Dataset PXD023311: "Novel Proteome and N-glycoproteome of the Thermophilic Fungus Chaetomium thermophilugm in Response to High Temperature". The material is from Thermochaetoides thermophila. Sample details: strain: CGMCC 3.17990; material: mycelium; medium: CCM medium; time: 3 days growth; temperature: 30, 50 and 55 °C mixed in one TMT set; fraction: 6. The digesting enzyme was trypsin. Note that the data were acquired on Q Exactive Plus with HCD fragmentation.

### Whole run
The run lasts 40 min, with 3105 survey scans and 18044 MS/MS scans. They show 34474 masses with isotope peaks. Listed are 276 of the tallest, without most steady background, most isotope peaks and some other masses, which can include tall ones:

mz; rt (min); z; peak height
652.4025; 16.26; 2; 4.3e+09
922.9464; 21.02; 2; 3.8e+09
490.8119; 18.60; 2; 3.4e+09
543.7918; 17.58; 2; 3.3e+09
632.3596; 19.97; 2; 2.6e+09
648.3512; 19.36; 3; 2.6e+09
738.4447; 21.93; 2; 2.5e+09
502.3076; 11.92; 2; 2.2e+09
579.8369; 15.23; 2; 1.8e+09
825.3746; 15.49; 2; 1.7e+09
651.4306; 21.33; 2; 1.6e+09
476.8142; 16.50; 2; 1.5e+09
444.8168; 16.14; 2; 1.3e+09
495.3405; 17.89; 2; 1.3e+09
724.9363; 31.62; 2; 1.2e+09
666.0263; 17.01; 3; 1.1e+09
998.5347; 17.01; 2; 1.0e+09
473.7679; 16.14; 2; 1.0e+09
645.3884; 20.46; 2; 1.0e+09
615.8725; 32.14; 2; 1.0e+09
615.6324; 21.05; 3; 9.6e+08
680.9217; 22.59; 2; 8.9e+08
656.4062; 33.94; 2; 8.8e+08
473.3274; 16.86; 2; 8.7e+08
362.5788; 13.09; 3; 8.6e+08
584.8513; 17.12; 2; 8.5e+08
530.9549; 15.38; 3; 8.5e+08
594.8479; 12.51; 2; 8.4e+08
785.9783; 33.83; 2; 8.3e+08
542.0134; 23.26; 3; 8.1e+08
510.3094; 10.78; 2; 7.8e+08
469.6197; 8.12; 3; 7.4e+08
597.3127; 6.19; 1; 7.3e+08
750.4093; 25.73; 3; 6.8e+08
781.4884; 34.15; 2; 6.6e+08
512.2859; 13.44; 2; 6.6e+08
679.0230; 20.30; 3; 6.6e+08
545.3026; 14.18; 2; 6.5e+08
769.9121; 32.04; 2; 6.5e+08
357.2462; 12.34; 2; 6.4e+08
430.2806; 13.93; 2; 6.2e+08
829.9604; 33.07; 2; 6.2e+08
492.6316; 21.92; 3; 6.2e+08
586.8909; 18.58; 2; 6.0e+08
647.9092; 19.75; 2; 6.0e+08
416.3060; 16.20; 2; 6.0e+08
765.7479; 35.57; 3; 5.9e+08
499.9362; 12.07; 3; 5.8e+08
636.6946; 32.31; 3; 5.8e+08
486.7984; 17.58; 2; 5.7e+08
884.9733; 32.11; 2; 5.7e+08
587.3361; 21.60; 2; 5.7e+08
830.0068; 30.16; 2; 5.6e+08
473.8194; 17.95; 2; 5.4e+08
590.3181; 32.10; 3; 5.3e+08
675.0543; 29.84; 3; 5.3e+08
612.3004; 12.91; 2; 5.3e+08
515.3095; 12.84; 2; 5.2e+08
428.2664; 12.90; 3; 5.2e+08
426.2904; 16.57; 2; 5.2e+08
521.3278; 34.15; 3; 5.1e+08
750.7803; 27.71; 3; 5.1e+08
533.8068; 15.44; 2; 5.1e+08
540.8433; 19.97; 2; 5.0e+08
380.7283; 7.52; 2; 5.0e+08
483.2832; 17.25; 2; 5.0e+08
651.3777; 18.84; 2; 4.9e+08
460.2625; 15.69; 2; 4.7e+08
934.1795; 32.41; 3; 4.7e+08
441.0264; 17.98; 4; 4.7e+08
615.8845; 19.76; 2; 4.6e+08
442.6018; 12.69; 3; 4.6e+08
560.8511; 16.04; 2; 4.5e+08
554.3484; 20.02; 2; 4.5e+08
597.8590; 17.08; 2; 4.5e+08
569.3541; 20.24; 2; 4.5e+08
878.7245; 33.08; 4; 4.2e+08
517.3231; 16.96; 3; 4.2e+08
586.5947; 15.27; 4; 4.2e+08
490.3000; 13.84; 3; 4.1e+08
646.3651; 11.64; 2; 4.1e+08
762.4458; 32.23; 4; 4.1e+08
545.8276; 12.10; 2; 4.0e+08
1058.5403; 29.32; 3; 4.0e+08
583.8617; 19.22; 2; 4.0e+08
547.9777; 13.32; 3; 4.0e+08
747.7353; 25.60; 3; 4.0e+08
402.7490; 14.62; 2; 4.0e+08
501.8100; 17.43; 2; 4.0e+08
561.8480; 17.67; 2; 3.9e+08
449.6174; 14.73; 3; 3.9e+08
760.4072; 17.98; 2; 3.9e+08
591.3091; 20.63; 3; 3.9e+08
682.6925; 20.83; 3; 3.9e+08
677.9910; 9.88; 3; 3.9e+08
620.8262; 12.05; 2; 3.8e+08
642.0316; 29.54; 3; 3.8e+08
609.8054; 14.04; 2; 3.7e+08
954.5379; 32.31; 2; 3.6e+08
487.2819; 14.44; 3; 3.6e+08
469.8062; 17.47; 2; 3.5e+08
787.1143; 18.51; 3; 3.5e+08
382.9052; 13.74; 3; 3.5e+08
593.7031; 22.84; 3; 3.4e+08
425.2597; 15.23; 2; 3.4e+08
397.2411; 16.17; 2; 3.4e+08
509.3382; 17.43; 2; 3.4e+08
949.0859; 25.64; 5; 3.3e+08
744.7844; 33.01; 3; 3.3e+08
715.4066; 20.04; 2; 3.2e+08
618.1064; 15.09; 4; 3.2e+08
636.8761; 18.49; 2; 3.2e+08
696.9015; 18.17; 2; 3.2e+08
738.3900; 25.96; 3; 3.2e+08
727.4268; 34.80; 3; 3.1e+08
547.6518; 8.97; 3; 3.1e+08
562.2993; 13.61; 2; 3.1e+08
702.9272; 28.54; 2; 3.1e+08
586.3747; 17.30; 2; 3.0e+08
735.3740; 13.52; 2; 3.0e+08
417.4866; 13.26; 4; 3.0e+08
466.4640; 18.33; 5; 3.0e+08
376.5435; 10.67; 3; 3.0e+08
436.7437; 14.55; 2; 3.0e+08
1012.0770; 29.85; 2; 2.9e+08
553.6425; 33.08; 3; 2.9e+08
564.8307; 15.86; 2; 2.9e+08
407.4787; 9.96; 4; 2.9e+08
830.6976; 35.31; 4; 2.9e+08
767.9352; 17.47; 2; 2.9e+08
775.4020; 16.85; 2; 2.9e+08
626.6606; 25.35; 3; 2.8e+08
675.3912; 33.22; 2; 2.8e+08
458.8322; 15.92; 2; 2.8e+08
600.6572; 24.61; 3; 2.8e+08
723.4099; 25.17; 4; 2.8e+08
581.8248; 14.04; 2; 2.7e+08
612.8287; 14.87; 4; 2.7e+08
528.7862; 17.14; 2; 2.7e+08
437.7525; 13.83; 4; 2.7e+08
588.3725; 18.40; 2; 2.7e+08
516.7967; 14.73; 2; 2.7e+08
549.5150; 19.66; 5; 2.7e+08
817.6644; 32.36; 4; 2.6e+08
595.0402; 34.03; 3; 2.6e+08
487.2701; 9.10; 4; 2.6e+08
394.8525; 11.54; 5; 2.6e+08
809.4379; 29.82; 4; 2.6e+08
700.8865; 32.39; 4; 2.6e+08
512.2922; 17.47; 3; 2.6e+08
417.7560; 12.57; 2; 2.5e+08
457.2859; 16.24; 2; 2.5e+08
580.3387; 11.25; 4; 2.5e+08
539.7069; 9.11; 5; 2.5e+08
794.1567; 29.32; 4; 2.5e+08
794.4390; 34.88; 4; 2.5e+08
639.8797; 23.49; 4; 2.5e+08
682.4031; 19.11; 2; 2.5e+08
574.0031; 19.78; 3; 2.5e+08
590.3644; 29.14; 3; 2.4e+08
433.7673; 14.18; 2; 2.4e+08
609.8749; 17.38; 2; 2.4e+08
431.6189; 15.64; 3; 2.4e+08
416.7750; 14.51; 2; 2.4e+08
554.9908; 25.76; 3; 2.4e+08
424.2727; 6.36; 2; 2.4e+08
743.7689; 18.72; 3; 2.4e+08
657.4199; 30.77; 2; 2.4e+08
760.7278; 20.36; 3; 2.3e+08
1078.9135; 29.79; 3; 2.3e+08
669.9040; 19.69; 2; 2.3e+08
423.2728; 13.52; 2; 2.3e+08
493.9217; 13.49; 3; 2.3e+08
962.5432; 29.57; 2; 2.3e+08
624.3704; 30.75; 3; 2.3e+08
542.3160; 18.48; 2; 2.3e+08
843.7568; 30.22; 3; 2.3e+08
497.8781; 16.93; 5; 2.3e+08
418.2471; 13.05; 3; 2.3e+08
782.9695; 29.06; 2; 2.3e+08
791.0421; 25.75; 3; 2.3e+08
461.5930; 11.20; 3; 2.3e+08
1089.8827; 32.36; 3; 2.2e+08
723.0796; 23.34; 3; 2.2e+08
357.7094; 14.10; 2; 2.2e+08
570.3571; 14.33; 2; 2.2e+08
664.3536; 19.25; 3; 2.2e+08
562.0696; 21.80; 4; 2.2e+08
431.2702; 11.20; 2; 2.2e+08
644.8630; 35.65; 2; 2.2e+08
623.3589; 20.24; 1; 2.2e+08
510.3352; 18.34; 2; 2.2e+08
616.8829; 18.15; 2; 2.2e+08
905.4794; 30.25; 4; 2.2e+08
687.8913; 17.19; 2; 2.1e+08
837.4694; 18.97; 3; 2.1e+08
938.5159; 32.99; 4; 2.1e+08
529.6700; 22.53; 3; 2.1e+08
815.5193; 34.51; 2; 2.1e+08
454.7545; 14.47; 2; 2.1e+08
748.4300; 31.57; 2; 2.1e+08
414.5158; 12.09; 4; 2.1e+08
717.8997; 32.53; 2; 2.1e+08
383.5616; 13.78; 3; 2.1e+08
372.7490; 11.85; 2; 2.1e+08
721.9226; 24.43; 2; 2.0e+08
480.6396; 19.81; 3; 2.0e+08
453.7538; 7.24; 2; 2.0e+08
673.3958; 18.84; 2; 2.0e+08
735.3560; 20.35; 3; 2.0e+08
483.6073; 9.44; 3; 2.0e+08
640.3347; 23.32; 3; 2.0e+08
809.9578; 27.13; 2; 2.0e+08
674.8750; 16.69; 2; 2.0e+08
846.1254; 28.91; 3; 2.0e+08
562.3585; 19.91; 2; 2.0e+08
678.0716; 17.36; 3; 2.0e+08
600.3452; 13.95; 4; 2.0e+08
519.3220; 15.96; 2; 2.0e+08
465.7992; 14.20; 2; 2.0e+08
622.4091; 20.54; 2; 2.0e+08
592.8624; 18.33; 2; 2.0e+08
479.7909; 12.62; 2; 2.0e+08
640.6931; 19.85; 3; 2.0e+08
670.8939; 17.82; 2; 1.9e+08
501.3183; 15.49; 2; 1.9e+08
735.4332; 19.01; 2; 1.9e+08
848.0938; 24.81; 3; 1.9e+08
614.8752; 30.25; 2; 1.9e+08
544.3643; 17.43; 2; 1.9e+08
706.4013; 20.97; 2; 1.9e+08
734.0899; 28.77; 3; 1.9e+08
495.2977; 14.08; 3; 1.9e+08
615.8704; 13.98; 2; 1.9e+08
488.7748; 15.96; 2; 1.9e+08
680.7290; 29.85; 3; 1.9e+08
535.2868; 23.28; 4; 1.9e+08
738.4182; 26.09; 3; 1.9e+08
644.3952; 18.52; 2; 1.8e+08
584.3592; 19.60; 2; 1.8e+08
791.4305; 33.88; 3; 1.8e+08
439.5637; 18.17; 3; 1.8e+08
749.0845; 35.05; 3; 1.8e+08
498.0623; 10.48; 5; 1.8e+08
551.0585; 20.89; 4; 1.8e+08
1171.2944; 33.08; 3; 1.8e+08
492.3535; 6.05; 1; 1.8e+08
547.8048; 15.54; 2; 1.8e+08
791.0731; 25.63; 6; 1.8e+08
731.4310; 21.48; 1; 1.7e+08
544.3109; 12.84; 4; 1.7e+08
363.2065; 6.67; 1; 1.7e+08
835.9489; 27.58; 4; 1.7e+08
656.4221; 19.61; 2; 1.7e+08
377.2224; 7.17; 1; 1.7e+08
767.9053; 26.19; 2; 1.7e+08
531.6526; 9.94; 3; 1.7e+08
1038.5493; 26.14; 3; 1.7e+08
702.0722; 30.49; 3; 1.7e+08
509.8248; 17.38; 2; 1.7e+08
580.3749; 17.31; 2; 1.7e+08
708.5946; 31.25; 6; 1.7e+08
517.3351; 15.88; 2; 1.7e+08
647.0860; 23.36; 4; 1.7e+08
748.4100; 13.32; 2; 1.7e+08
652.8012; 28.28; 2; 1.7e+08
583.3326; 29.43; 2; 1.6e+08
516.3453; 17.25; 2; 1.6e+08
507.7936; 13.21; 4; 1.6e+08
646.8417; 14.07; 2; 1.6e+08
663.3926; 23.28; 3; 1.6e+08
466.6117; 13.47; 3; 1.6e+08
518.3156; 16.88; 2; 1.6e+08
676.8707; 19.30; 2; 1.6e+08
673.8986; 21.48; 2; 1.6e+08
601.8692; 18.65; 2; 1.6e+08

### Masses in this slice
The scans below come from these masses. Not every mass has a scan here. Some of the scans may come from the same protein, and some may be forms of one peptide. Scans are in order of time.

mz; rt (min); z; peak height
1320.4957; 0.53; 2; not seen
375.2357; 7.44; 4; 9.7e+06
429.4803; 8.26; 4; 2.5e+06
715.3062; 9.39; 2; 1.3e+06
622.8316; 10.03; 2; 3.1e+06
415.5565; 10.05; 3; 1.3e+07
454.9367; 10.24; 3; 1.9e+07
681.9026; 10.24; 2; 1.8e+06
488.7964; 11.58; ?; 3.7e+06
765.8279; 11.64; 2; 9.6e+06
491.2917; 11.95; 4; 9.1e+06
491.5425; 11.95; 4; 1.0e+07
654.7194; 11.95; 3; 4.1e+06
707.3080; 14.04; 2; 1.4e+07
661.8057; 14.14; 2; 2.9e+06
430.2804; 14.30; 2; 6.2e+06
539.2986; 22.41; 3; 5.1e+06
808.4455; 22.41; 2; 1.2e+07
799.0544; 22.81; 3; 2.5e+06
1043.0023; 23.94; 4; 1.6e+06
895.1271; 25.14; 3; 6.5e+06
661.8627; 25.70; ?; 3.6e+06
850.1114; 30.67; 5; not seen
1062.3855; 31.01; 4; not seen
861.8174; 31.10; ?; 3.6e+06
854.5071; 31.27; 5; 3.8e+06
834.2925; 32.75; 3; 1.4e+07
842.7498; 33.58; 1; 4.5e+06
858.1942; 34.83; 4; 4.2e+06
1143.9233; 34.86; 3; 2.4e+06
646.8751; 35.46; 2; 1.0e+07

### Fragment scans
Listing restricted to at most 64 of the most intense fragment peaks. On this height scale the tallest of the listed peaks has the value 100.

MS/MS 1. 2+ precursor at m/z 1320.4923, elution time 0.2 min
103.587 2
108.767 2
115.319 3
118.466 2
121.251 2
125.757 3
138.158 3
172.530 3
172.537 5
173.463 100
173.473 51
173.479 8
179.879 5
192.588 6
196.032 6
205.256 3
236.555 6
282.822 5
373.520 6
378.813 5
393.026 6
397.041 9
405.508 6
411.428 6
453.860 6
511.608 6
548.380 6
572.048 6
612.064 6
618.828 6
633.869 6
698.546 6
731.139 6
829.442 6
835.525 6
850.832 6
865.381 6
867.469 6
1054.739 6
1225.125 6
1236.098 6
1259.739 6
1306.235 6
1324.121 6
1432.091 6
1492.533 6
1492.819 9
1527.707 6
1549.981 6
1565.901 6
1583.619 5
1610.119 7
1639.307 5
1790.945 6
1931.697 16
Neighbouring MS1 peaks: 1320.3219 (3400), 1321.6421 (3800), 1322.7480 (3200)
Assignments: nothing assigned
What it could be: no reliable match

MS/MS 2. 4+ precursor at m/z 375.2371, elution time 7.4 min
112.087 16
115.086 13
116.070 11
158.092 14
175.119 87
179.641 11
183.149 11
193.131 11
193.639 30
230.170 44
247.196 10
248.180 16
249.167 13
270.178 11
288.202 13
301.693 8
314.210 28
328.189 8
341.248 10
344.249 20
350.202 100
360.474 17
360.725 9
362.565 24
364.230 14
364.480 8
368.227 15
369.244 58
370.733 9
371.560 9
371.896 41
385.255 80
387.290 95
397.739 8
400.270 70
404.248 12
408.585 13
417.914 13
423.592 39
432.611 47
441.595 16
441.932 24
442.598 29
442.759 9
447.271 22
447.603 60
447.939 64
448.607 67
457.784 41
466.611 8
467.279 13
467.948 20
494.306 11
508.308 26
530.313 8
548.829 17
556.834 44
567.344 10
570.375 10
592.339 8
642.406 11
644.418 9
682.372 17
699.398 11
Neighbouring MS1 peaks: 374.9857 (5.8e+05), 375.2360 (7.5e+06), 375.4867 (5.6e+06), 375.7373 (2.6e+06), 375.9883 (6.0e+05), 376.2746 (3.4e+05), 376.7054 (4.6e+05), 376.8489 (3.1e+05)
Assignments:
175.119  y1+ +R
288.202  y2+ +L
385.255  y3+ +P
193.131  y3++
457.784  y5++ +D(+57.02)K(+229.16)
508.308  y6++ +T
556.834  y7++ +P
371.560  y7+++
193.639  b1++ +(+229.16)-R
371.896  b5+++
404.248  b6+++ +P
158.092  y1-NH3+
368.227  y3-NH3+
567.344  b3-NH3+
548.829  b5-NH3++
370.733  p-H2O++++
112.087  imm R-NH3
230.170  tag ion
What it could be: {"(+229.16)-RPTD(+57.02)K(+229.16)PLR": 0.60, "anything else": 0.40}
Protein: Elongation factor 1-alpha (CTHT_0012210, G0S136, Chaetomium thermophilum), if the peptide is right

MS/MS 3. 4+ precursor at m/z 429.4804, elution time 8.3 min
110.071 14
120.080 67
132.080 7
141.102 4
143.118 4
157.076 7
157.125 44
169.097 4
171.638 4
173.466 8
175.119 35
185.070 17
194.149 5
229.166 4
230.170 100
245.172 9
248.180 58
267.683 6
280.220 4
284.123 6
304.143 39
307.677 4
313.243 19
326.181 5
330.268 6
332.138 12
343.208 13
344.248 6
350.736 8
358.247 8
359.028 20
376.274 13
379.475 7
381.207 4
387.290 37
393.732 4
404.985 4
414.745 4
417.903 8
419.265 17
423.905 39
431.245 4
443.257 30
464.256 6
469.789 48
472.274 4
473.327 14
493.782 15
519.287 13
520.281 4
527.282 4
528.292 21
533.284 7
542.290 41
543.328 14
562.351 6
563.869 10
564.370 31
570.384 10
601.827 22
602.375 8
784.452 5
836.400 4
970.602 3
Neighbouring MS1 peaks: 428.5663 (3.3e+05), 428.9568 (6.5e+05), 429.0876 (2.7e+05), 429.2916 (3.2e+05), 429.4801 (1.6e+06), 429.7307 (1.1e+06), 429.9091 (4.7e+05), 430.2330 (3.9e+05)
Assignments: nothing assigned
What it could be: no reliable match

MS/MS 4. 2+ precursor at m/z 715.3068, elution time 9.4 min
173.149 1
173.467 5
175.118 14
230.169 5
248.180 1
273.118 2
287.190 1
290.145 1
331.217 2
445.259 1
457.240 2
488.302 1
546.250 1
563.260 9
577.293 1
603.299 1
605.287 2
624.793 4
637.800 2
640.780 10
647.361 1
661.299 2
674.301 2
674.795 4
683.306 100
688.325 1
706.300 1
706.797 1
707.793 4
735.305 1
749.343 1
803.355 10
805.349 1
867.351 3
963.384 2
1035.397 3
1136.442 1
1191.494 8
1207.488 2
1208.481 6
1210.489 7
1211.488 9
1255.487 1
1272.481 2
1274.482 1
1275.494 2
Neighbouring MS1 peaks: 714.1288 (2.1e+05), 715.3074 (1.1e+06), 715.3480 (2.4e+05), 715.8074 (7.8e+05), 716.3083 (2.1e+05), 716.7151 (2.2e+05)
Assignments:
175.118  y1+ +R
290.145  y2+ +D
563.260  y4+ +C(+57.02)L
331.217  b1+ +(+229.16)-T
445.259  b2+ +N
605.287  b3+ +C(+57.02)
867.351  b5+ +M(+15.99)D
1255.487  b8+ +C(+57.02)LD
273.118  y2-NH3+
1035.397  y8-CH4SO+
688.325  b4-CH4SO+
735.305  b4-NH3+
803.355  b5-CH4SO+
963.384  b6-CH4SO+
1191.494  b8-CH4SO+
577.293  a3+
683.306  p-CH4SO++
706.300  p-H2O++
706.797  p-NH3++
230.169  tag ion
What it could be: {"(+229.16)-TNC(+57.02)M(+15.99)DC(+57.02)LDR": 0.99}
Protein: Putative recessive suppressor of secretory protein (CTHT_0073800, G0SHY3, Chaetomium thermophilum)

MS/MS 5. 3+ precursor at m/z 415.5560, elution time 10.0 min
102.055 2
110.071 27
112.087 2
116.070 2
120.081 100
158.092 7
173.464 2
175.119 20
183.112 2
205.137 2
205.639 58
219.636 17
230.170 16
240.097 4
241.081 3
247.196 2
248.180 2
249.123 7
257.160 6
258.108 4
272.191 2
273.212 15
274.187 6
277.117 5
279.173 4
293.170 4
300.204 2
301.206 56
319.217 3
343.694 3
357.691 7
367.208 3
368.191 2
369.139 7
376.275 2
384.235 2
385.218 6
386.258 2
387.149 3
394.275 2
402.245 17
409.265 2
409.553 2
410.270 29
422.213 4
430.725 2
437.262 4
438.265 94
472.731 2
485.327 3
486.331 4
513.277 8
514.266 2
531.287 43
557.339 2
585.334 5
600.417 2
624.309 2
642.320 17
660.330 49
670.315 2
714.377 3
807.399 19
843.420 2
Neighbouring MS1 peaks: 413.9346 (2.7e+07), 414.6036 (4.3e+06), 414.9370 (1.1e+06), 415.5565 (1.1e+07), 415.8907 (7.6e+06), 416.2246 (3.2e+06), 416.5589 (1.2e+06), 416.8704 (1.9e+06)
Assignments:
175.119  y1+ +R
274.187  y2+ +V
402.245  y3+ +Q
531.287  y4+ +E
660.330  y5+ +E
807.399  y6+ +F
472.731  y7++ +H
301.206  b1+ +(+229.16)-A
438.265  b2+ +H
219.636  b2++
585.334  b3+ +F
293.170  b3++
714.377  b4+ +E
357.691  b4++
843.420  b5+ +E
422.213  b5++
158.092  y1-NH3+
257.160  y2-NH3+
384.235  y3-H2O+
385.218  y3-NH3+
513.277  y4-H2O+
514.266  y4-NH3+
642.320  y5-H2O+
273.212  a1+
410.270  a2+
557.339  a3+
409.553  p-H2O+++
240.097  internal EQ-H2O
249.123  internal FE-CO
258.108  internal EQ
277.117  internal FE
369.139  internal EEQ-H2O
387.149  internal EEQ
102.055  imm E
110.071  imm H
112.087  imm R-NH3
120.081  imm F
230.170  tag ion
What it could be: {"(+229.16)-AHFEEQVR": 0.99}
Protein: Putative recessive suppressor of secretory protein (CTHT_0073800, G0SHY3, Chaetomium thermophilum)

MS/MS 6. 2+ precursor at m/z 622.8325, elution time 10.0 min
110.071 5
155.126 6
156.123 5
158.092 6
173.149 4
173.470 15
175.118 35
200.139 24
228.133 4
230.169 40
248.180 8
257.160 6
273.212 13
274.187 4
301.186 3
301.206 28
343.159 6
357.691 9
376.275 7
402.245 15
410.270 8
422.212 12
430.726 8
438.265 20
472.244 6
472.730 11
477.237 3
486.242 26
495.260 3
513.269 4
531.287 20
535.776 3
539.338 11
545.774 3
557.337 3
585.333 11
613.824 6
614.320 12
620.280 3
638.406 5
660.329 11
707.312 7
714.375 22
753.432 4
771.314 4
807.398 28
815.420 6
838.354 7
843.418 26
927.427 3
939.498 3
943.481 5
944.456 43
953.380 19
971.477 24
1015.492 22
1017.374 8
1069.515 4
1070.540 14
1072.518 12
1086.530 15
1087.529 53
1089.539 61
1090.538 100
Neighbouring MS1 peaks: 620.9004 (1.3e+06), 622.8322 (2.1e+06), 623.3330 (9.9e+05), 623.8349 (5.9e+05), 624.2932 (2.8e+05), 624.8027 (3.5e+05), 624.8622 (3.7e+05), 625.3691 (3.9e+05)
Same neutral mass as scan 5, at another charge and at about the same time. The peaks in common include scan 5's b5++, y1+, y2+, y3+, y4+, y5+, y6+ and y7++.
Assignments:
175.118  y1+ +R
274.187  y2+ +V
402.245  y3+ +Q
531.287  y4+ +E
660.329  y5+ +E
807.398  y6+ +F
944.456  y7+ +H
472.730  y7++
301.206  b1+ +(+229.16)-A
438.265  b2+ +H
585.333  b3+ +F
714.375  b4+ +E
357.691  b4++
843.418  b5+ +E
422.212  b5++
971.477  b6+ +Q
486.242  b6++
1070.540  b7+ +V
535.776  b7++
158.092  y1-NH3+
257.160  y2-NH3+
927.427  y7-NH3+
477.237  b6-H2O++
273.212  a1+
410.270  a2+
557.337  a3+
815.420  a5+
943.481  a6+
613.824  p-H2O++
614.320  p-NH3++
200.139  internal QV-CO
228.133  internal QV
110.071  imm H
230.169  tag ion
What it could be: {"(+229.16)-AHFEEQVR": 0.99}
Protein: Putative recessive suppressor of secretory protein (CTHT_0073800, G0SHY3, Chaetomium thermophilum)

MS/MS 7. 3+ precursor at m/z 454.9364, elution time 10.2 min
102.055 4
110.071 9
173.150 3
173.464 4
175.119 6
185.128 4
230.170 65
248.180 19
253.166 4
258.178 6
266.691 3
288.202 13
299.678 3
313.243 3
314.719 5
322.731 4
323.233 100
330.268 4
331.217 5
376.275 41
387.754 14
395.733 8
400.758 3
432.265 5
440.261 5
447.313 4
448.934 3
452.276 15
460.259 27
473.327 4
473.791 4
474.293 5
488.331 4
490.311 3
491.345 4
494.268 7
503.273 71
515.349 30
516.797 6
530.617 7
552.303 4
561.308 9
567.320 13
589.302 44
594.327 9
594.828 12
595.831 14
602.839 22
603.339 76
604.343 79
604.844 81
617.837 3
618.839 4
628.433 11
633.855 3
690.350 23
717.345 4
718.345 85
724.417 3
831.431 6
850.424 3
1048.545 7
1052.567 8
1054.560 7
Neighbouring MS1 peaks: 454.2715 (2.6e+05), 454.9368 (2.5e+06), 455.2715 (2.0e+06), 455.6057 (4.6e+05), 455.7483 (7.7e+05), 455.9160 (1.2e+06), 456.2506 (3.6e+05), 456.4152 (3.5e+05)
Assignments:
376.275  y1+ +K(+229.16)
266.691  y2++ +R
323.233  y3++ +I
387.754  y4++ +E
452.276  y5++ +E
516.797  y6++ +E
331.217  b1+ +(+229.16)-T
460.259  b2+ +E
589.302  b3+ +E
718.345  b4+ +E
831.431  b5+ +I
494.268  b6++ +R
515.349  y2-NH3+
258.178  y2-NH3++
628.433  y3-NH3+
314.719  y3-NH3++
432.265  a2+
561.308  a3+
690.350  a4+
448.934  p-H2O+++
102.055  imm E
230.170  tag ion
What it could be: {"(+229.16)-TEEEIRK(+229.16)": 0.90}

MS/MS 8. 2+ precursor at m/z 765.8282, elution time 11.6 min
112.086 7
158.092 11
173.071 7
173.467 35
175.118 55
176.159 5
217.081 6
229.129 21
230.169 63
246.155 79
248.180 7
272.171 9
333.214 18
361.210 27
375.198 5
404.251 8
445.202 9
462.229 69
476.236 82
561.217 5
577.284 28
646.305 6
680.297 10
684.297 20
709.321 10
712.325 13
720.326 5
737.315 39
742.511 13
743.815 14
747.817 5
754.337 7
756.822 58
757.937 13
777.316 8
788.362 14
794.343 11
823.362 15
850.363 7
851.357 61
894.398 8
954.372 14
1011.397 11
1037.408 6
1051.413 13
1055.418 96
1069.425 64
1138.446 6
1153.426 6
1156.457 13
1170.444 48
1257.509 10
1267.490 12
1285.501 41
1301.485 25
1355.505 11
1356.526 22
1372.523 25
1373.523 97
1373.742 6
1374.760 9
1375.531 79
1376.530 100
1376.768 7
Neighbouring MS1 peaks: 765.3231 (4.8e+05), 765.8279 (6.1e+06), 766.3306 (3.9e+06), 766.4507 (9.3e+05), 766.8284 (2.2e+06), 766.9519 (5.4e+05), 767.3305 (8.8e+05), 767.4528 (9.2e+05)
Assignments:
175.118  y1+ +R
246.155  y2+ +A
375.198  y3+ +E
462.229  y4+ +S
680.297  y5+ +W(+31.99)
794.343  y6+ +N
954.372  y7+ +C(+57.02)
1055.418  y8+ +T
1170.444  y9+ +D
361.210  b1+ +(+229.16)-M
476.236  b2+ +D
577.284  b3+ +T
737.315  b4+ +C(+57.02)
851.357  b5+ +N
1069.425  b6+ +W(+31.99)
1156.457  b7+ +S
1285.501  b8+ +E
1356.526  b9+ +A
158.092  y1-NH3+
229.129  y2-NH3+
445.202  y4-NH3+
777.316  y6-NH3+
1037.408  y8-H2O+
1153.426  y9-NH3+
1051.413  b6-H2O+
1138.446  b7-H2O+
1267.490  b8-H2O+
333.214  a1+
709.321  a4+
823.362  a5+
1257.509  a8+
756.822  p-H2O++
217.081  internal DT
112.086  imm R-NH3
230.169  tag ion
What it could be: {"(+229.16)-MDTC(+57.02)NW(+31.99)SEAR": 0.90}
Protein: Elongation factor 1-alpha (CTHT_0012210, G0S136, Chaetomium thermophilum)

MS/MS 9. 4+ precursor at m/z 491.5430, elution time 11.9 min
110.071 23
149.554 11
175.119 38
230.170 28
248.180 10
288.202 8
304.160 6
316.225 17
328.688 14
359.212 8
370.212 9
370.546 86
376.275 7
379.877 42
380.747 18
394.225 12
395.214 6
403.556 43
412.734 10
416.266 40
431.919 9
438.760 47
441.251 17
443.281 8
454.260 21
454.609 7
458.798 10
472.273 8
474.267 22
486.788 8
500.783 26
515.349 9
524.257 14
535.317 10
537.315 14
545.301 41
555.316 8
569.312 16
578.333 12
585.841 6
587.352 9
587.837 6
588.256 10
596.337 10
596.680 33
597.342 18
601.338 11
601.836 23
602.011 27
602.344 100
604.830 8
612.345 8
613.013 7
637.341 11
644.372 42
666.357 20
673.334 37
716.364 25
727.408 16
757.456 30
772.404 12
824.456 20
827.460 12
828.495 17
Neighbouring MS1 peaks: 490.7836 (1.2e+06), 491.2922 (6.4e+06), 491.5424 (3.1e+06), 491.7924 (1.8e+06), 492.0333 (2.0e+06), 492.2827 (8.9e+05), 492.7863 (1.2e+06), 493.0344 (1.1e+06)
Assignments:
175.119  y1+ +R
316.225  y3++ +VK(+229.16)
380.747  y4++ +E
416.266  y6+++ +K(+229.16)E
454.609  y7+++ +D
535.317  y9+++ +LE
359.212  b1+ +(+229.16)-E
601.338  b3+ +LE
716.364  b4+ +D
537.315  b5++ +K(+229.16)
601.836  b6++ +E
666.357  b7++ +E
596.680  b9+++ +VK(+229.16)
515.349  y2-NH3+
486.788  p-H2O++++
230.170  tag ion
602.344  b6++ M+1
What it could be: {"(+229.16)-ELEDK(+229.16)EEVK(+229.16)R via the M+1 peak": 0.98}
Protein: 5-methyltetrahydropteroyltriglutamate-homocysteine S-methyltransferase-like protein (CTHT_0007760, G0RYS8, Chaetomium thermophilum)

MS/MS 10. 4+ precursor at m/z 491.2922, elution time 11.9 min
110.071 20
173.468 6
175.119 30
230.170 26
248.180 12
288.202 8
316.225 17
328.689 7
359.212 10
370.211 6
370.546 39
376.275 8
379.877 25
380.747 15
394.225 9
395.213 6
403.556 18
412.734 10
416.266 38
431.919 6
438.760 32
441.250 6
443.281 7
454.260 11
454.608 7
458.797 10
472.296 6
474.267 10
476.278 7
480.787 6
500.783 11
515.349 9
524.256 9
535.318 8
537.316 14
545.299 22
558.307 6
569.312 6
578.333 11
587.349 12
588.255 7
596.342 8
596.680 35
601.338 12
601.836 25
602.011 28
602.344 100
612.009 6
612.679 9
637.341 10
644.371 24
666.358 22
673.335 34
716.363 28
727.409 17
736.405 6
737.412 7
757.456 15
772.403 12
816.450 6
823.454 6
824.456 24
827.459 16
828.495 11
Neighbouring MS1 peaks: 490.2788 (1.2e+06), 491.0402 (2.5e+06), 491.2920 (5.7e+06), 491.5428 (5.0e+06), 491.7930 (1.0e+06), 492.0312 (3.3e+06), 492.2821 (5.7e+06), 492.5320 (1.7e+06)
Assignments:
175.119  y1+ +R
316.225  y3++ +VK(+229.16)
380.747  y4++ +E
416.266  y6+++ +K(+229.16)E
454.608  y7+++ +D
535.318  y9+++ +LE
359.212  b1+ +(+229.16)-E
472.296  b2+ +L
601.338  b3+ +E
716.363  b4+ +D
537.316  b5++ +K(+229.16)
601.836  b6++ +E
666.358  b7++ +E
596.680  b9+++ +VK(+229.16)
515.349  y2-NH3+
737.412  y8-NH3++
230.170  tag ion
What it could be: {"(+229.16)-ELEDK(+229.16)EEVK(+229.16)R": 0.90}
Protein: 5-methyltetrahydropteroyltriglutamate-homocysteine S-methyltransferase-like protein (CTHT_0007760, G0RYS8, Chaetomium thermophilum)

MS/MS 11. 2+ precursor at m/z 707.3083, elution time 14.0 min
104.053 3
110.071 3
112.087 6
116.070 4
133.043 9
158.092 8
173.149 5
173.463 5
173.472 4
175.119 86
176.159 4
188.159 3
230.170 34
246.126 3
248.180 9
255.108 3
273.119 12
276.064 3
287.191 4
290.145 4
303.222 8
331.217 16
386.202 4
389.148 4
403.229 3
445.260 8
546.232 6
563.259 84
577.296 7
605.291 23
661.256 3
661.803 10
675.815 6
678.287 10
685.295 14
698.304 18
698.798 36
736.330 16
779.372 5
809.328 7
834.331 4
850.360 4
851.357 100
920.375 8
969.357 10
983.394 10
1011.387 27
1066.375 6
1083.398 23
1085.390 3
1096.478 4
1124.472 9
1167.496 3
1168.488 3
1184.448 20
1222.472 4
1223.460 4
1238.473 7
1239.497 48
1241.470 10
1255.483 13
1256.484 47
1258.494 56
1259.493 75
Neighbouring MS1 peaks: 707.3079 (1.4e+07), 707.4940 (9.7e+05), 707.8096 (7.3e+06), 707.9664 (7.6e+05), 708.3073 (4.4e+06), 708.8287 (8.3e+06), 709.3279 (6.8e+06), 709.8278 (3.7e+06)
Relative to scan 4, the neutral mass is about 16.00 Da lighter. Shared peaks include that scan's b1+, b2+, b3+, y1+, y2+ and y4+. Shifted by that mass: that scan's b5+ to 851.357, b8+ to 1239.497.
Assignments:
175.119  y1+ +R
290.145  y2+ +D
403.229  y3+ +L
563.259  y4+ +C(+57.02)
678.287  y5+ +D
809.328  y6+ +M
969.357  y7+ +C(+57.02)
1083.398  y8+ +N
331.217  b1+ +(+229.16)-T
445.260  b2+ +N
605.291  b3+ +C(+57.02)
736.330  b4+ +M
851.357  b5+ +D
1011.387  b6+ +C(+57.02)
1124.472  b7+ +L
1239.497  b8+ +D
158.092  y1-NH3+
273.119  y2-NH3+
386.202  y3-NH3+
546.232  y4-NH3+
661.256  y5-NH3+
1066.375  y8-NH3+
834.331  b5-NH3+
1222.472  b8-NH3+
303.222  a1+
577.296  a3+
983.394  a6+
1096.478  a7+
698.304  p-H2O++
698.798  p-NH3++
276.064  internal DC(+57.02)
389.148  internal DC(+57.02)L
104.053  imm M
112.087  imm R-NH3
133.043  imm C(cam)
230.170  tag ion
What it could be: {"(+229.16)-TNC(+57.02)MDC(+57.02)LDR": 0.99}
Protein: Putative recessive suppressor of secretory protein (CTHT_0073800, G0SHY3, Chaetomium thermophilum)

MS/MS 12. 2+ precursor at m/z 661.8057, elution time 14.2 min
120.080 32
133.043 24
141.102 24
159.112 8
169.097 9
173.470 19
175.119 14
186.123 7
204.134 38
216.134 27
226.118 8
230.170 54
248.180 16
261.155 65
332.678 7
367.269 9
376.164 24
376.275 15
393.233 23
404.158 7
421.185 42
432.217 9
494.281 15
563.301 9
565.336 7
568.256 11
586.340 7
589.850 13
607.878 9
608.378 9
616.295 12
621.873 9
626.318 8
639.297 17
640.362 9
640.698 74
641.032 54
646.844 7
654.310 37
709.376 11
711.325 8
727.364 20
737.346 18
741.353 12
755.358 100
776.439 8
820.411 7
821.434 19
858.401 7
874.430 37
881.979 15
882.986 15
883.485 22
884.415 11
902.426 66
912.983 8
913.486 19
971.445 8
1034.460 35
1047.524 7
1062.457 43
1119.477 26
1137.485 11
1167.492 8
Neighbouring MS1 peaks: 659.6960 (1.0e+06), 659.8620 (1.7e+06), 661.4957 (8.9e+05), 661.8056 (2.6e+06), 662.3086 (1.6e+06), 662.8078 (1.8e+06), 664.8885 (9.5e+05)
Assignments: nothing assigned
What it could be: unknown

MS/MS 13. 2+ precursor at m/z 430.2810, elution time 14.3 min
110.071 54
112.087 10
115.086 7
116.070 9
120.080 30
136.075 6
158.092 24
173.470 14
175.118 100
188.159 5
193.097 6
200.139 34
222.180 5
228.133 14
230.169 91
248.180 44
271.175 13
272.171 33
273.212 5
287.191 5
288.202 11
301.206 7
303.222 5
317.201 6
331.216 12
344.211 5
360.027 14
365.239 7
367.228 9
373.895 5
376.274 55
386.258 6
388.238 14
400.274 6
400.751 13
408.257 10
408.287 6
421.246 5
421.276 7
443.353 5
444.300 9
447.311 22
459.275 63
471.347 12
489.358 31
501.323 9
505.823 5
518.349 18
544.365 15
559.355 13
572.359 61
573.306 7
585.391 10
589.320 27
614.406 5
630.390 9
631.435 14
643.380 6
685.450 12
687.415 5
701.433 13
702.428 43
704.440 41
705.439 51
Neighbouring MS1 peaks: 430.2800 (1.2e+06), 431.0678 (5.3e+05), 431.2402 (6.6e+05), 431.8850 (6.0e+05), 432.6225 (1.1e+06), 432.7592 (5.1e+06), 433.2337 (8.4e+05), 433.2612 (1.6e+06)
Assignments: nothing assigned
What it could be: none found

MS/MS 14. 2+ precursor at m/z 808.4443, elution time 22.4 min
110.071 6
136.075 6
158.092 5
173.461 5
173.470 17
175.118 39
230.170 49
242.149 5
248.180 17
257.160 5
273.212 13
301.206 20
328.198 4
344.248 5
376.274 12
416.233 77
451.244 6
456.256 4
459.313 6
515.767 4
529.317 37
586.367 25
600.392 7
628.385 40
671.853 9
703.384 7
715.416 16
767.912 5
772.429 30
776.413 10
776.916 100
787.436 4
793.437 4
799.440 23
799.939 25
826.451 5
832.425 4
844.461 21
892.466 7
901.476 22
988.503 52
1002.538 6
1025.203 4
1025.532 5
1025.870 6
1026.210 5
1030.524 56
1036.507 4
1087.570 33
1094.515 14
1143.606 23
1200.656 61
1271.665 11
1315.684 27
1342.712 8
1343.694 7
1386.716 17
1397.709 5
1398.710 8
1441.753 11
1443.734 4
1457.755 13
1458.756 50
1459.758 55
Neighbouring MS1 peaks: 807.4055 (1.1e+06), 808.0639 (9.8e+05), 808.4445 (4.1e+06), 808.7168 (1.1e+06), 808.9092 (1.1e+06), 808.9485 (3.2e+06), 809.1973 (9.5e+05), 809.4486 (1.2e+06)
Assignments:
175.118  y1+ +R
586.367  y5+
772.429  y7+ +GE
451.244  y8++ +E
988.503  y9+ +S
1087.570  y10+ +V
1200.656  y11+ +L
1315.684  y12+ +D
301.206  b1+ +(+229.16)-A
416.233  b2+ +D
529.317  b3+ +L
628.385  b4+ +V
715.416  b5+ +S
844.461  b6+ +E
901.476  b7+ +G
1030.524  b8+ +E
1143.606  b9+ +L
1271.665  b10+ +Q
1342.712  b11+ +A
158.092  y1-NH3+
257.160  y2-NH3+
328.198  y3-NH3+
456.256  y4-NH3+
826.451  b6-H2O+
273.212  a1+
600.392  a4+
799.440  p-H2O++
242.149  internal LQ
230.170  tag ion
799.939  p-H2O++ M+1
What it could be: {"(+229.16)-ADLVSEGELQAVR": 0.99}
Protein: CobW/HypB/UreG nucleotide-binding domain-containing protein (CTHT_0033040, G0S5I1, Chaetomium thermophilum)

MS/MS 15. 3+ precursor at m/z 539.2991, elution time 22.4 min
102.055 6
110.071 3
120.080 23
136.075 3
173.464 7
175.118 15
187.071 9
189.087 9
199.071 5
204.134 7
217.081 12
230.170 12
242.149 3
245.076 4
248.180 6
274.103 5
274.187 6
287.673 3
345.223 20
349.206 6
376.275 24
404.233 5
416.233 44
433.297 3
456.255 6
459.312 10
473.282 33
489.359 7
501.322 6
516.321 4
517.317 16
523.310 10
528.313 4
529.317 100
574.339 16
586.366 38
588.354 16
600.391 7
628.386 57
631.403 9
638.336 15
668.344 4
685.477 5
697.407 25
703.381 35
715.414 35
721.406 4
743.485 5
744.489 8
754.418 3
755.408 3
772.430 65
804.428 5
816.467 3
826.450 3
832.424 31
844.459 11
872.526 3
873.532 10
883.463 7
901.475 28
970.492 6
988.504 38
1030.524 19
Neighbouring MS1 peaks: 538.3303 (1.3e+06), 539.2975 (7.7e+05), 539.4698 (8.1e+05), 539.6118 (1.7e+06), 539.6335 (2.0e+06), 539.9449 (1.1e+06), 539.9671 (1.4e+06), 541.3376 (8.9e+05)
Same neutral mass as scan 14, at another charge and at about the same time. Shared peaks include that scan's b5+, b6+, b7+, b8+, y1+, y5+, y7+ and y9+.
Assignments:
175.118  y1+ +R
274.187  y2+ +V
345.223  y3+ +A
473.282  y4+ +Q
586.366  y5+ +L
772.430  y7+ +GE
988.504  y9+ +SE
416.233  b2+ +(+229.16)-AD
529.317  b3+ +L
628.386  b4+ +V
715.414  b5+ +S
844.459  b6+ +E
901.475  b7+ +G
1030.524  b8+ +E
456.255  y4-NH3+
349.206  y6-H2O++
754.418  y7-H2O+
755.408  y7-NH3+
970.492  y9-H2O+
697.407  b5-H2O+
826.450  b6-H2O+
883.463  b7-H2O+
501.322  a3+
600.391  a4+
816.467  a6+
187.071  internal EG
189.087  internal SE-CO
199.071  internal SE-H2O
217.081  internal SE
242.149  internal LQ
274.103  internal SEG
102.055  imm E
230.170  tag ion
What it could be: {"(+229.16)-ADLVSEGELQAVR": 0.99}
Protein: CobW/HypB/UreG nucleotide-binding domain-containing protein (CTHT_0033040, G0S5I1, Chaetomium thermophilum)
Probably mixed in: (+229.16)-SSLADEFDM(+15.99)K(+229.16) (3+), giving y1+ 376.275, b2+ 404.233, b3+ 517.317, y2+ 523.310, b4+ 588.354, y3+ 638.336, b5+ 703.381, b6+ 832.424

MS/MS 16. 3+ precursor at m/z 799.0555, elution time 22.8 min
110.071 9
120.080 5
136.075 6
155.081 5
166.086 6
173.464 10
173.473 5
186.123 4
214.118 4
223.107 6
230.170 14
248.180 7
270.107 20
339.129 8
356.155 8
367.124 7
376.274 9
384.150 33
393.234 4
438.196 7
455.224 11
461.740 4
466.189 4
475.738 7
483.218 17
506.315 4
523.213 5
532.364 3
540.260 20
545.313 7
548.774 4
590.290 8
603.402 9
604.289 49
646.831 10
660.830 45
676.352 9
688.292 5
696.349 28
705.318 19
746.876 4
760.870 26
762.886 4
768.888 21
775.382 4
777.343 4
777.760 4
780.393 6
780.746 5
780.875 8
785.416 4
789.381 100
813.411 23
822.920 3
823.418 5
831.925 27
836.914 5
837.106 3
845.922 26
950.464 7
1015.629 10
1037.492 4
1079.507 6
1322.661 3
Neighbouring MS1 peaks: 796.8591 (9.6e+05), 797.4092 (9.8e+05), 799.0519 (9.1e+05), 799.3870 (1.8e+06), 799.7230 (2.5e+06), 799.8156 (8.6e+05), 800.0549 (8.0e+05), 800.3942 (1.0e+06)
Assignments:
166.086  y1+ +F
223.107  y2+ +G
705.318  y7+
545.313  b3+ +(+229.16)-SVE
676.352  b4+ +M
813.411  b5+ +H
950.464  b6+ +H
475.738  b6++
1079.507  b7+ +E
540.260  b7++
604.289  b8++ +Q
660.830  b9++ +L
696.349  b10++ +A
760.870  b11++ +E
789.381  b12++ +G
845.922  b13++ +L
1037.492  b17++
688.292  y7-NH3+
780.875  b12-NH3++
836.914  b13-H2O++
785.416  a5+
155.081  internal PG
186.123  internal NV-CO
214.118  internal NV
270.107  internal PGD
384.150  internal PGDN
483.218  internal PGDNV
110.071  imm H
120.080  imm F
230.170  tag ion
What it could be: {"(+229.16)-SVEMHHEQLAEGLPGDNVGF": 0.99}
Protein: Elongation factor 1-alpha (CTHT_0012210, G0S136, Chaetomium thermophilum)

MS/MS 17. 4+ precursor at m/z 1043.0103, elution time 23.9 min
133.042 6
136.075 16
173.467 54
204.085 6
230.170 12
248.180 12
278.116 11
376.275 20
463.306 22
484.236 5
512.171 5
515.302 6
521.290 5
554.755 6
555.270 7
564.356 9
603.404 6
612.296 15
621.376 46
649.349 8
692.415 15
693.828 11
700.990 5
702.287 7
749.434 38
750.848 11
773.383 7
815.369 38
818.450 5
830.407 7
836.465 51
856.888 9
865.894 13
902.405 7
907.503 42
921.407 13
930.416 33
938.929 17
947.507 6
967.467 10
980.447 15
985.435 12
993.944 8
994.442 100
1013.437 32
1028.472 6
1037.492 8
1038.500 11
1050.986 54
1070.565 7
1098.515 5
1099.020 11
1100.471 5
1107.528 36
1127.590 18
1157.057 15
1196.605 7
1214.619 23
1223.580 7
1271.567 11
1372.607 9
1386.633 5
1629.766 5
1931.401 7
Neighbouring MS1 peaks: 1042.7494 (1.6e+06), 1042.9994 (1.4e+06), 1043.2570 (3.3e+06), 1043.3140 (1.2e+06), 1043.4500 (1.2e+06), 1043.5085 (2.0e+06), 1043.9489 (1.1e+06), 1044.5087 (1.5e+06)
Assignments:
376.275  y1+ +K(+229.16)
463.306  y2+ +S
564.356  y3+ +T
621.376  y4+ +G
692.415  y5+ +A
749.434  y6+ +G
836.465  y7+ +S
907.503  y8+ +A
1070.565  y9+ +Y
1127.590  y10+ +G
1214.619  y11+ +S
515.302  b3+ +(+229.16)-GLD
773.383  b5+ +EE
830.407  b6+ +G
967.467  b7+ +H
484.236  b7++
1038.500  b8+ +A
555.270  b9++ +A
1223.580  b10+ +N
612.296  b10++
693.828  b11++ +Y
750.848  b12++ +N
815.369  b13++ +E
865.894  b14++ +T
930.416  b15++ +E
994.442  b16++ +Q
1050.986  b17++ +I
1107.528  b18++ +L
1157.057  b19++ +V
818.450  y7-H2O+
1196.605  y11-H2O+
856.888  b14-H2O++
921.407  b15-H2O++
985.435  b16-H2O++
1098.515  b18-H2O++
1099.020  b18-NH3++
136.075  imm Y
230.170  tag ion
What it could be: {"(+229.16)-GLDEEGHAANYNETEQILVLNDNNASGYASGAGTSK(+229.16) via the M+1 peak": 0.95}
Protein: Putative recessive suppressor of secretory protein (CTHT_0073800, G0SHY3, Chaetomium thermophilum)

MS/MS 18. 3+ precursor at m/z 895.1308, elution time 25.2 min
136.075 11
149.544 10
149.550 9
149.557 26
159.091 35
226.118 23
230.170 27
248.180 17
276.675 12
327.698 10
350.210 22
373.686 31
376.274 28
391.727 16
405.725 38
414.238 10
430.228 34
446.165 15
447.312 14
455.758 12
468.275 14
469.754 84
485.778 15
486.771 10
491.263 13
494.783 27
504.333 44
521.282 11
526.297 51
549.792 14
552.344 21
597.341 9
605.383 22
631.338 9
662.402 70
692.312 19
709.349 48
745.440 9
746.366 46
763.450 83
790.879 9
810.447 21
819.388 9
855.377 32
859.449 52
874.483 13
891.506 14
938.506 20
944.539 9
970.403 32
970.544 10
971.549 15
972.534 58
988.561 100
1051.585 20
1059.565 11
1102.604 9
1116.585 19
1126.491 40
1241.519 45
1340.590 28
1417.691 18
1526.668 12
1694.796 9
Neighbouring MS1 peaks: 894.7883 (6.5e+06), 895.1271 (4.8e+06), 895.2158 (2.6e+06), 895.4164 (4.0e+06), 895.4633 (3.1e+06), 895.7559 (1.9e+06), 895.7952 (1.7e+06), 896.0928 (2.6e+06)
Assignments: nothing assigned
What it could be: not identified

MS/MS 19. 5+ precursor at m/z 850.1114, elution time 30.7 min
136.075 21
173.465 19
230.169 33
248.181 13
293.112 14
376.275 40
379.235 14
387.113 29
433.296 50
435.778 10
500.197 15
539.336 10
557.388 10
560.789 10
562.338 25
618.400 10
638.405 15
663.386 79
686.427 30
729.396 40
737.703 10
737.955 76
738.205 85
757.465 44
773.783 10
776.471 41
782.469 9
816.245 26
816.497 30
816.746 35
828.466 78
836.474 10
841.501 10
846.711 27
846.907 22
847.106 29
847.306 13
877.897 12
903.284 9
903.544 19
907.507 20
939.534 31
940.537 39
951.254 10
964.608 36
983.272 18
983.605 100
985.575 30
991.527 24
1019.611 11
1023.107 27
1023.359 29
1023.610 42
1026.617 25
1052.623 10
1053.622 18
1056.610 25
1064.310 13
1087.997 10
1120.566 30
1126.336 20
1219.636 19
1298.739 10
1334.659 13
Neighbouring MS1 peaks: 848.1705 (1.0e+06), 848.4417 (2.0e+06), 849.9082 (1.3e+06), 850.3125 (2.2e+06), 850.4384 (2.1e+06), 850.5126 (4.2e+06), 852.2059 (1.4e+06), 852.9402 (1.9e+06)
Assignments:
376.275  y1+ +K(+229.16)
539.336  y2+ +Y
638.405  y3+ +V
964.608  y12++
951.254  y18+++
983.605  y19+++ +P
1026.617  y20+++ +E
1064.310  y21+++ +I
1087.997  y22+++ +A
1126.336  y23+++ +D
557.388  b3+ +(+229.16)-TLL
686.427  b4+ +E
757.465  b5+ +A
985.575  b7+ +ID
1056.610  b8+ +A
1298.739  b10+ +IE
773.783  b17+++
846.711  p-NH3^5
136.075  imm Y
230.169  tag ion
846.907  p-NH3^5 M+1
847.106  p-NH3^5 M+2
847.306  p-NH3^5 M+3
What it could be: {"(+229.16)-TLLEAIDAIEPPK(+229.16)RPTDK(+229.16)PLRLPLQDVYK(+229.16)": 0.99}
Protein: Elongation factor 1-alpha (CTHT_0012210, G0S136, Chaetomium thermophilum)

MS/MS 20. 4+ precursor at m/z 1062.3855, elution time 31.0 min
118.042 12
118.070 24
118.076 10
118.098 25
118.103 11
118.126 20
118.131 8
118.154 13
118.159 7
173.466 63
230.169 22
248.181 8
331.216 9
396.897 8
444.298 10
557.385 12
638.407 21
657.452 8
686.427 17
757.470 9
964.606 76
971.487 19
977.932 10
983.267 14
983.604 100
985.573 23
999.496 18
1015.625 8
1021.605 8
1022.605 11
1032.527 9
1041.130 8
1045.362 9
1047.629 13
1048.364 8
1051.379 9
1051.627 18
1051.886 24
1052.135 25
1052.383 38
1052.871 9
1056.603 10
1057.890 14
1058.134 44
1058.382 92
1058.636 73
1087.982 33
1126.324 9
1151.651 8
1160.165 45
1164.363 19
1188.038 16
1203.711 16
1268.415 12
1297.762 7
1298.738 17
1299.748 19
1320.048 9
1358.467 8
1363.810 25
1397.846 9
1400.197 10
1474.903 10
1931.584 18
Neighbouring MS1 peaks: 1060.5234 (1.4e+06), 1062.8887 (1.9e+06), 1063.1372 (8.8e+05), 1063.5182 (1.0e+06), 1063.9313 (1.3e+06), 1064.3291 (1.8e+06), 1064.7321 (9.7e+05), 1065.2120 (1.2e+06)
Same neutral mass as scan 19, at another charge and at about the same time. Shared peaks include scan 19's b7+, b8+, b10+, y3+, y12++, y19+++, y22+++ and y23+++.
Assignments:
638.407  y3+ +VYK(+229.16)
964.606  y12++
1474.903  y19++
983.604  y19+++
1087.982  y22+++ +AIE
1126.324  y23+++ +D
1268.415  y27+++
331.216  b1+ +(+229.16)-T
444.298  b2+ +L
557.385  b3+ +L
686.427  b4+ +E
757.470  b5+ +A
985.573  b7+ +ID
1056.603  b8+ +A
1298.738  b10+ +IE
1052.135  b15++
1160.165  b17++ +TD
1203.711  b26+++
1151.651  b17-NH3++
1057.890  p-H2O++++
1058.134  p-NH3++++
230.169  tag ion
1058.382  p-NH3++++ M+1
1058.636  p-NH3++++ M+2
1299.748  b10+ M+1
What it could be: {"(+229.16)-TLLEAIDAIEPPK(+229.16)RPTDK(+229.16)PLRLPLQDVYK(+229.16)": 0.90}
Protein: Elongation factor 1-alpha (CTHT_0012210, G0S136, Chaetomium thermophilum)

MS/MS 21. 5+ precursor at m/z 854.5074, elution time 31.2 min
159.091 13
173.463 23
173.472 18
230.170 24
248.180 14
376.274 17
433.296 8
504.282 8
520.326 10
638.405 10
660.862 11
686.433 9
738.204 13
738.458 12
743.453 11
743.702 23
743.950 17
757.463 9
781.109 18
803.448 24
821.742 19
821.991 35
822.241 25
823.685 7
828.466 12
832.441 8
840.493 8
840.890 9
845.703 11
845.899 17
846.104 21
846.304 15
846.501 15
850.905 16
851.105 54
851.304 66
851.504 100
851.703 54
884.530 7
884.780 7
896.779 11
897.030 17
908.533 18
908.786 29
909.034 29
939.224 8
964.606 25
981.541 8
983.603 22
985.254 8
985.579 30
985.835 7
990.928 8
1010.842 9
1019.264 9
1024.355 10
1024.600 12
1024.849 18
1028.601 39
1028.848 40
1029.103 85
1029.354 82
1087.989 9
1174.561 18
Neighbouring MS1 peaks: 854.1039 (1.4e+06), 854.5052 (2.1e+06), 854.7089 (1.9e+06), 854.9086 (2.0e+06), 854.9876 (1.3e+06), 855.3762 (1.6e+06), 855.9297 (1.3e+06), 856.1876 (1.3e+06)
Assignments:
376.274  y1+ +K(+229.16)
638.405  y3+ +VY
964.606  y12++
983.603  y19+++
686.433  b4+
757.463  b5+ +A
985.579  b7+ +ID
781.109  b17+++
850.905  p-H2O^5
851.105  p-NH3^5
230.170  tag ion
851.304  p-NH3^5 M+1
851.504  p-NH3^5 M+2
851.703  p-NH3^5 M+3
What it could be: {"(+229.16)-TLLEAIDAIEPPK(+229.16)RPTDK(+229.16)PLRLPLQDVYK(+229.16) plus a sodium ion in place of a proton (+21.982 Da), site not determined": 0.40, "anything else": 0.60}
Protein: Elongation factor 1-alpha (CTHT_0012210, G0S136, Chaetomium thermophilum), if the peptide is right

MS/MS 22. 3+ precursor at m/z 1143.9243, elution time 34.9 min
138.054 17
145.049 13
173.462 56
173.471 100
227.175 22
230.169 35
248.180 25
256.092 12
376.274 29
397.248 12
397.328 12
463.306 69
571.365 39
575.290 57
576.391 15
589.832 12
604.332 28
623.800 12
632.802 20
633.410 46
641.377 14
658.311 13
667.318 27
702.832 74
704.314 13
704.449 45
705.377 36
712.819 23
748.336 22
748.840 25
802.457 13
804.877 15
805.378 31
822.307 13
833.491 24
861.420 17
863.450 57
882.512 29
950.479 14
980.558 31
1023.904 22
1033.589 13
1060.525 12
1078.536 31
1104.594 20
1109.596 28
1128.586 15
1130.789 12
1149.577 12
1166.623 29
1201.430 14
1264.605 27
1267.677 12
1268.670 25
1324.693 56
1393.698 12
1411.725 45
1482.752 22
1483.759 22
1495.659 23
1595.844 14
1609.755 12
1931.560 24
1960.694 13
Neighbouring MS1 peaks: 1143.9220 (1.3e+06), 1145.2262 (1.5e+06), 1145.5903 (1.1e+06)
Assignments:
376.274  y1+ +K(+229.16)
463.306  y2+ +S
576.391  y3+ +I
633.410  y4+ +G
704.449  y5+ +A
833.491  y6+ +E
980.558  y7+ +F
1109.596  y8+ +E
1166.623  y9+ +G
1267.677  y10+ +T
1324.693  y11+ +G
1411.725  y12+ +S
1482.752  y13+ +A
1595.844  y14+ +I
604.332  b3+ +(+229.16)-NM(+15.99)I
705.377  b4+ +T
863.450  b6+ +GT
950.479  b7+ +S
1078.536  b8+ +Q
1149.577  b9+ +A
1264.605  b10+ +D
1495.659  b12+ +C(+57.02)A
641.377  b4-CH4SO+
1060.525  b8-H2O+
227.175  internal IL
230.169  tag ion
1483.759  y13+ M+1
What it could be: {"(+229.16)-NM(+15.99)ITGTSQADC(+57.02)AILIIASGTGEFEAGISK(+229.16)": 0.99}
Protein: Elongation factor 1-alpha (CTHT_0012210, G0S136, Chaetomium thermophilum)

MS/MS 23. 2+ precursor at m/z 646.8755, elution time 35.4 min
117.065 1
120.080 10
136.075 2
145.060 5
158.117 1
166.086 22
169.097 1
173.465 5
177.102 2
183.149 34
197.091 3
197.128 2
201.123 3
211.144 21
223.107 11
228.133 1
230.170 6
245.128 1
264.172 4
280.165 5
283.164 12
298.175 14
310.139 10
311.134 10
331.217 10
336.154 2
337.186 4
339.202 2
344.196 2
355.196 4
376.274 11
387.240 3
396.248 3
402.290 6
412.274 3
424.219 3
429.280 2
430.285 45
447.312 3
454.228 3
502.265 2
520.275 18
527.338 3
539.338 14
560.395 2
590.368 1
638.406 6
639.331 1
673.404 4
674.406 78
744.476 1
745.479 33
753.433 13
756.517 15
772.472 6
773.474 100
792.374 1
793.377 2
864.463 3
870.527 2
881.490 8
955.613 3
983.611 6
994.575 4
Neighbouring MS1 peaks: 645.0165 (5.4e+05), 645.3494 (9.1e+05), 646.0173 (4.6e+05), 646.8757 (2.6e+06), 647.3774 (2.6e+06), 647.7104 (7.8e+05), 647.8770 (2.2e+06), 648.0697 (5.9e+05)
Assignments:
166.086  y1+ +F
223.107  y2+ +G
310.139  y3+ +S
520.275  y5+ +PI
331.217  b1+ +(+229.16)-T
430.285  b2+ +V
527.338  b3+ +P
674.406  b4+ +F
773.474  b5+ +V
870.527  b6+ +P
983.611  b7+ +I
502.265  y5-H2O+
412.274  b2-H2O+
402.290  a2+
745.479  a5+
955.613  a7+
117.065  internal SG-CO
145.060  internal SG
183.149  internal PI-CO
197.128  internal VP
201.123  internal IS
211.144  internal PI
245.128  internal PF
280.165  internal PIS-H2O
298.175  internal PIS
344.196  internal VPF
355.196  internal PISG
120.080  imm F
230.170  tag ion
What it could be: {"(+229.16)-TVPFVPISGF": 0.99}
Protein: Elongation factor 1-alpha (CTHT_0012210, G0S136, Chaetomium thermophilum)

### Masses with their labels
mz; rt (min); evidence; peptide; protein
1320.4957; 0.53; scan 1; no label; -
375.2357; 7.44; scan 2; (+229.16)-RPTD(+57.02)K(+229.16)PLR (uncertain); Elongation factor 1-alpha (G0S136), if the peptide is right
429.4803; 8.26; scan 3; no label; -
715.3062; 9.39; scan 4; (+229.16)-TNC(+57.02)M(+15.99)DC(+57.02)LDR; Putative recessive suppressor of secretory protein (G0SHY3)
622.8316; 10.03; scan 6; (+229.16)-AHFEEQVR; Putative recessive suppressor of secretory protein (G0SHY3)
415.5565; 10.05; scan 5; (+229.16)-AHFEEQVR; Putative recessive suppressor of secretory protein (G0SHY3)
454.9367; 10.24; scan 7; (+229.16)-TEEEIRK(+229.16); -
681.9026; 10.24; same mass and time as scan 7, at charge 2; (+229.16)-TEEEIRK(+229.16); -
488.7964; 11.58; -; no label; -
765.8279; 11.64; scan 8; (+229.16)-MDTC(+57.02)NW(+31.99)SEAR; Elongation factor 1-alpha (G0S136)
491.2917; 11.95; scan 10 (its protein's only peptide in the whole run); (+229.16)-ELEDK(+229.16)EEVK(+229.16)R; 5-methyltetrahydropteroyltriglutamate-homocysteine S-methyltransferase-like protein (G0RYS8) (rests on one peptide)
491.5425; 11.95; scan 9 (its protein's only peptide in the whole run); (+229.16)-ELEDK(+229.16)EEVK(+229.16)R via the M+1 peak; 5-methyltetrahydropteroyltriglutamate-homocysteine S-methyltransferase-like protein (G0RYS8) (rests on one peptide)
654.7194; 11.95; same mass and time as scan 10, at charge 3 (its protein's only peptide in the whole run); (+229.16)-ELEDK(+229.16)EEVK(+229.16)R; 5-methyltetrahydropteroyltriglutamate-homocysteine S-methyltransferase-like protein (G0RYS8) (rests on one peptide)
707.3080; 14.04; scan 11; (+229.16)-TNC(+57.02)MDC(+57.02)LDR; Putative recessive suppressor of secretory protein (G0SHY3)
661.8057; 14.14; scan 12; no label; -
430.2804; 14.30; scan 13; no label; -
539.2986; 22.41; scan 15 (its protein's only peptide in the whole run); (+229.16)-ADLVSEGELQAVR; CobW/HypB/UreG nucleotide-binding domain-containing protein (G0S5I1) (rests on one peptide)
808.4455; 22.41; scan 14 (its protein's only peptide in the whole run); (+229.16)-ADLVSEGELQAVR; CobW/HypB/UreG nucleotide-binding domain-containing protein (G0S5I1) (rests on one peptide)
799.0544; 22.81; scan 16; (+229.16)-SVEMHHEQLAEGLPGDNVGF; Elongation factor 1-alpha (G0S136)
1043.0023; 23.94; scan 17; (+229.16)-GLDEEGHAANYNETEQILVLNDNNASGYASGAGTSK(+229.16) via the M+1 peak; Putative recessive suppressor of secretory protein (G0SHY3)
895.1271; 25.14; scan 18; no label; -
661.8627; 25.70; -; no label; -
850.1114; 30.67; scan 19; (+229.16)-TLLEAIDAIEPPK(+229.16)RPTDK(+229.16)PLRLPLQDVYK(+229.16); Elongation factor 1-alpha (G0S136)
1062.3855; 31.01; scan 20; (+229.16)-TLLEAIDAIEPPK(+229.16)RPTDK(+229.16)PLRLPLQDVYK(+229.16); Elongation factor 1-alpha (G0S136)
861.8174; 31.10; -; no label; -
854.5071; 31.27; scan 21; (+229.16)-TLLEAIDAIEPPK(+229.16)RPTDK(+229.16)PLRLPLQDVYK(+229.16) and a sodium ion in place of a proton (+21.982 Da), position not fixed by the fragments (only a guess); Elongation factor 1-alpha (G0S136), if the peptide is right
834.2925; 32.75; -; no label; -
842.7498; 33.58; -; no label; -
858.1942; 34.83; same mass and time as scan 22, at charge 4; (+229.16)-NM(+15.99)ITGTSQADC(+57.02)AILIIASGTGEFEAGISK(+229.16); Elongation factor 1-alpha (G0S136)
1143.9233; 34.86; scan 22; (+229.16)-NM(+15.99)ITGTSQADC(+57.02)AILIIASGTGEFEAGISK(+229.16); Elongation factor 1-alpha (G0S136)
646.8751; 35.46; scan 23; (+229.16)-TVPFVPISGF; Elongation factor 1-alpha (G0S136)

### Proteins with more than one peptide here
- Scans 4, 5, 6, 11 and 17: 3 peptides of Putative recessive suppressor of secretory protein (CTHT_0073800, G0SHY3, Chaetomium thermophilum). These scans cover residues 232-267, 316-323 and 458-466 of its 718 residues.
- Scans 8, 16, 19, 20, 22 and 23: 5 peptides of Elongation factor 1-alpha (CTHT_0012210, G0S136, Chaetomium thermophilum). These scans cover residues 102-130, 156-165, 186-195, 226-254 and 290-309 of its 460 residues. Scans 2 and 21 may belong here too.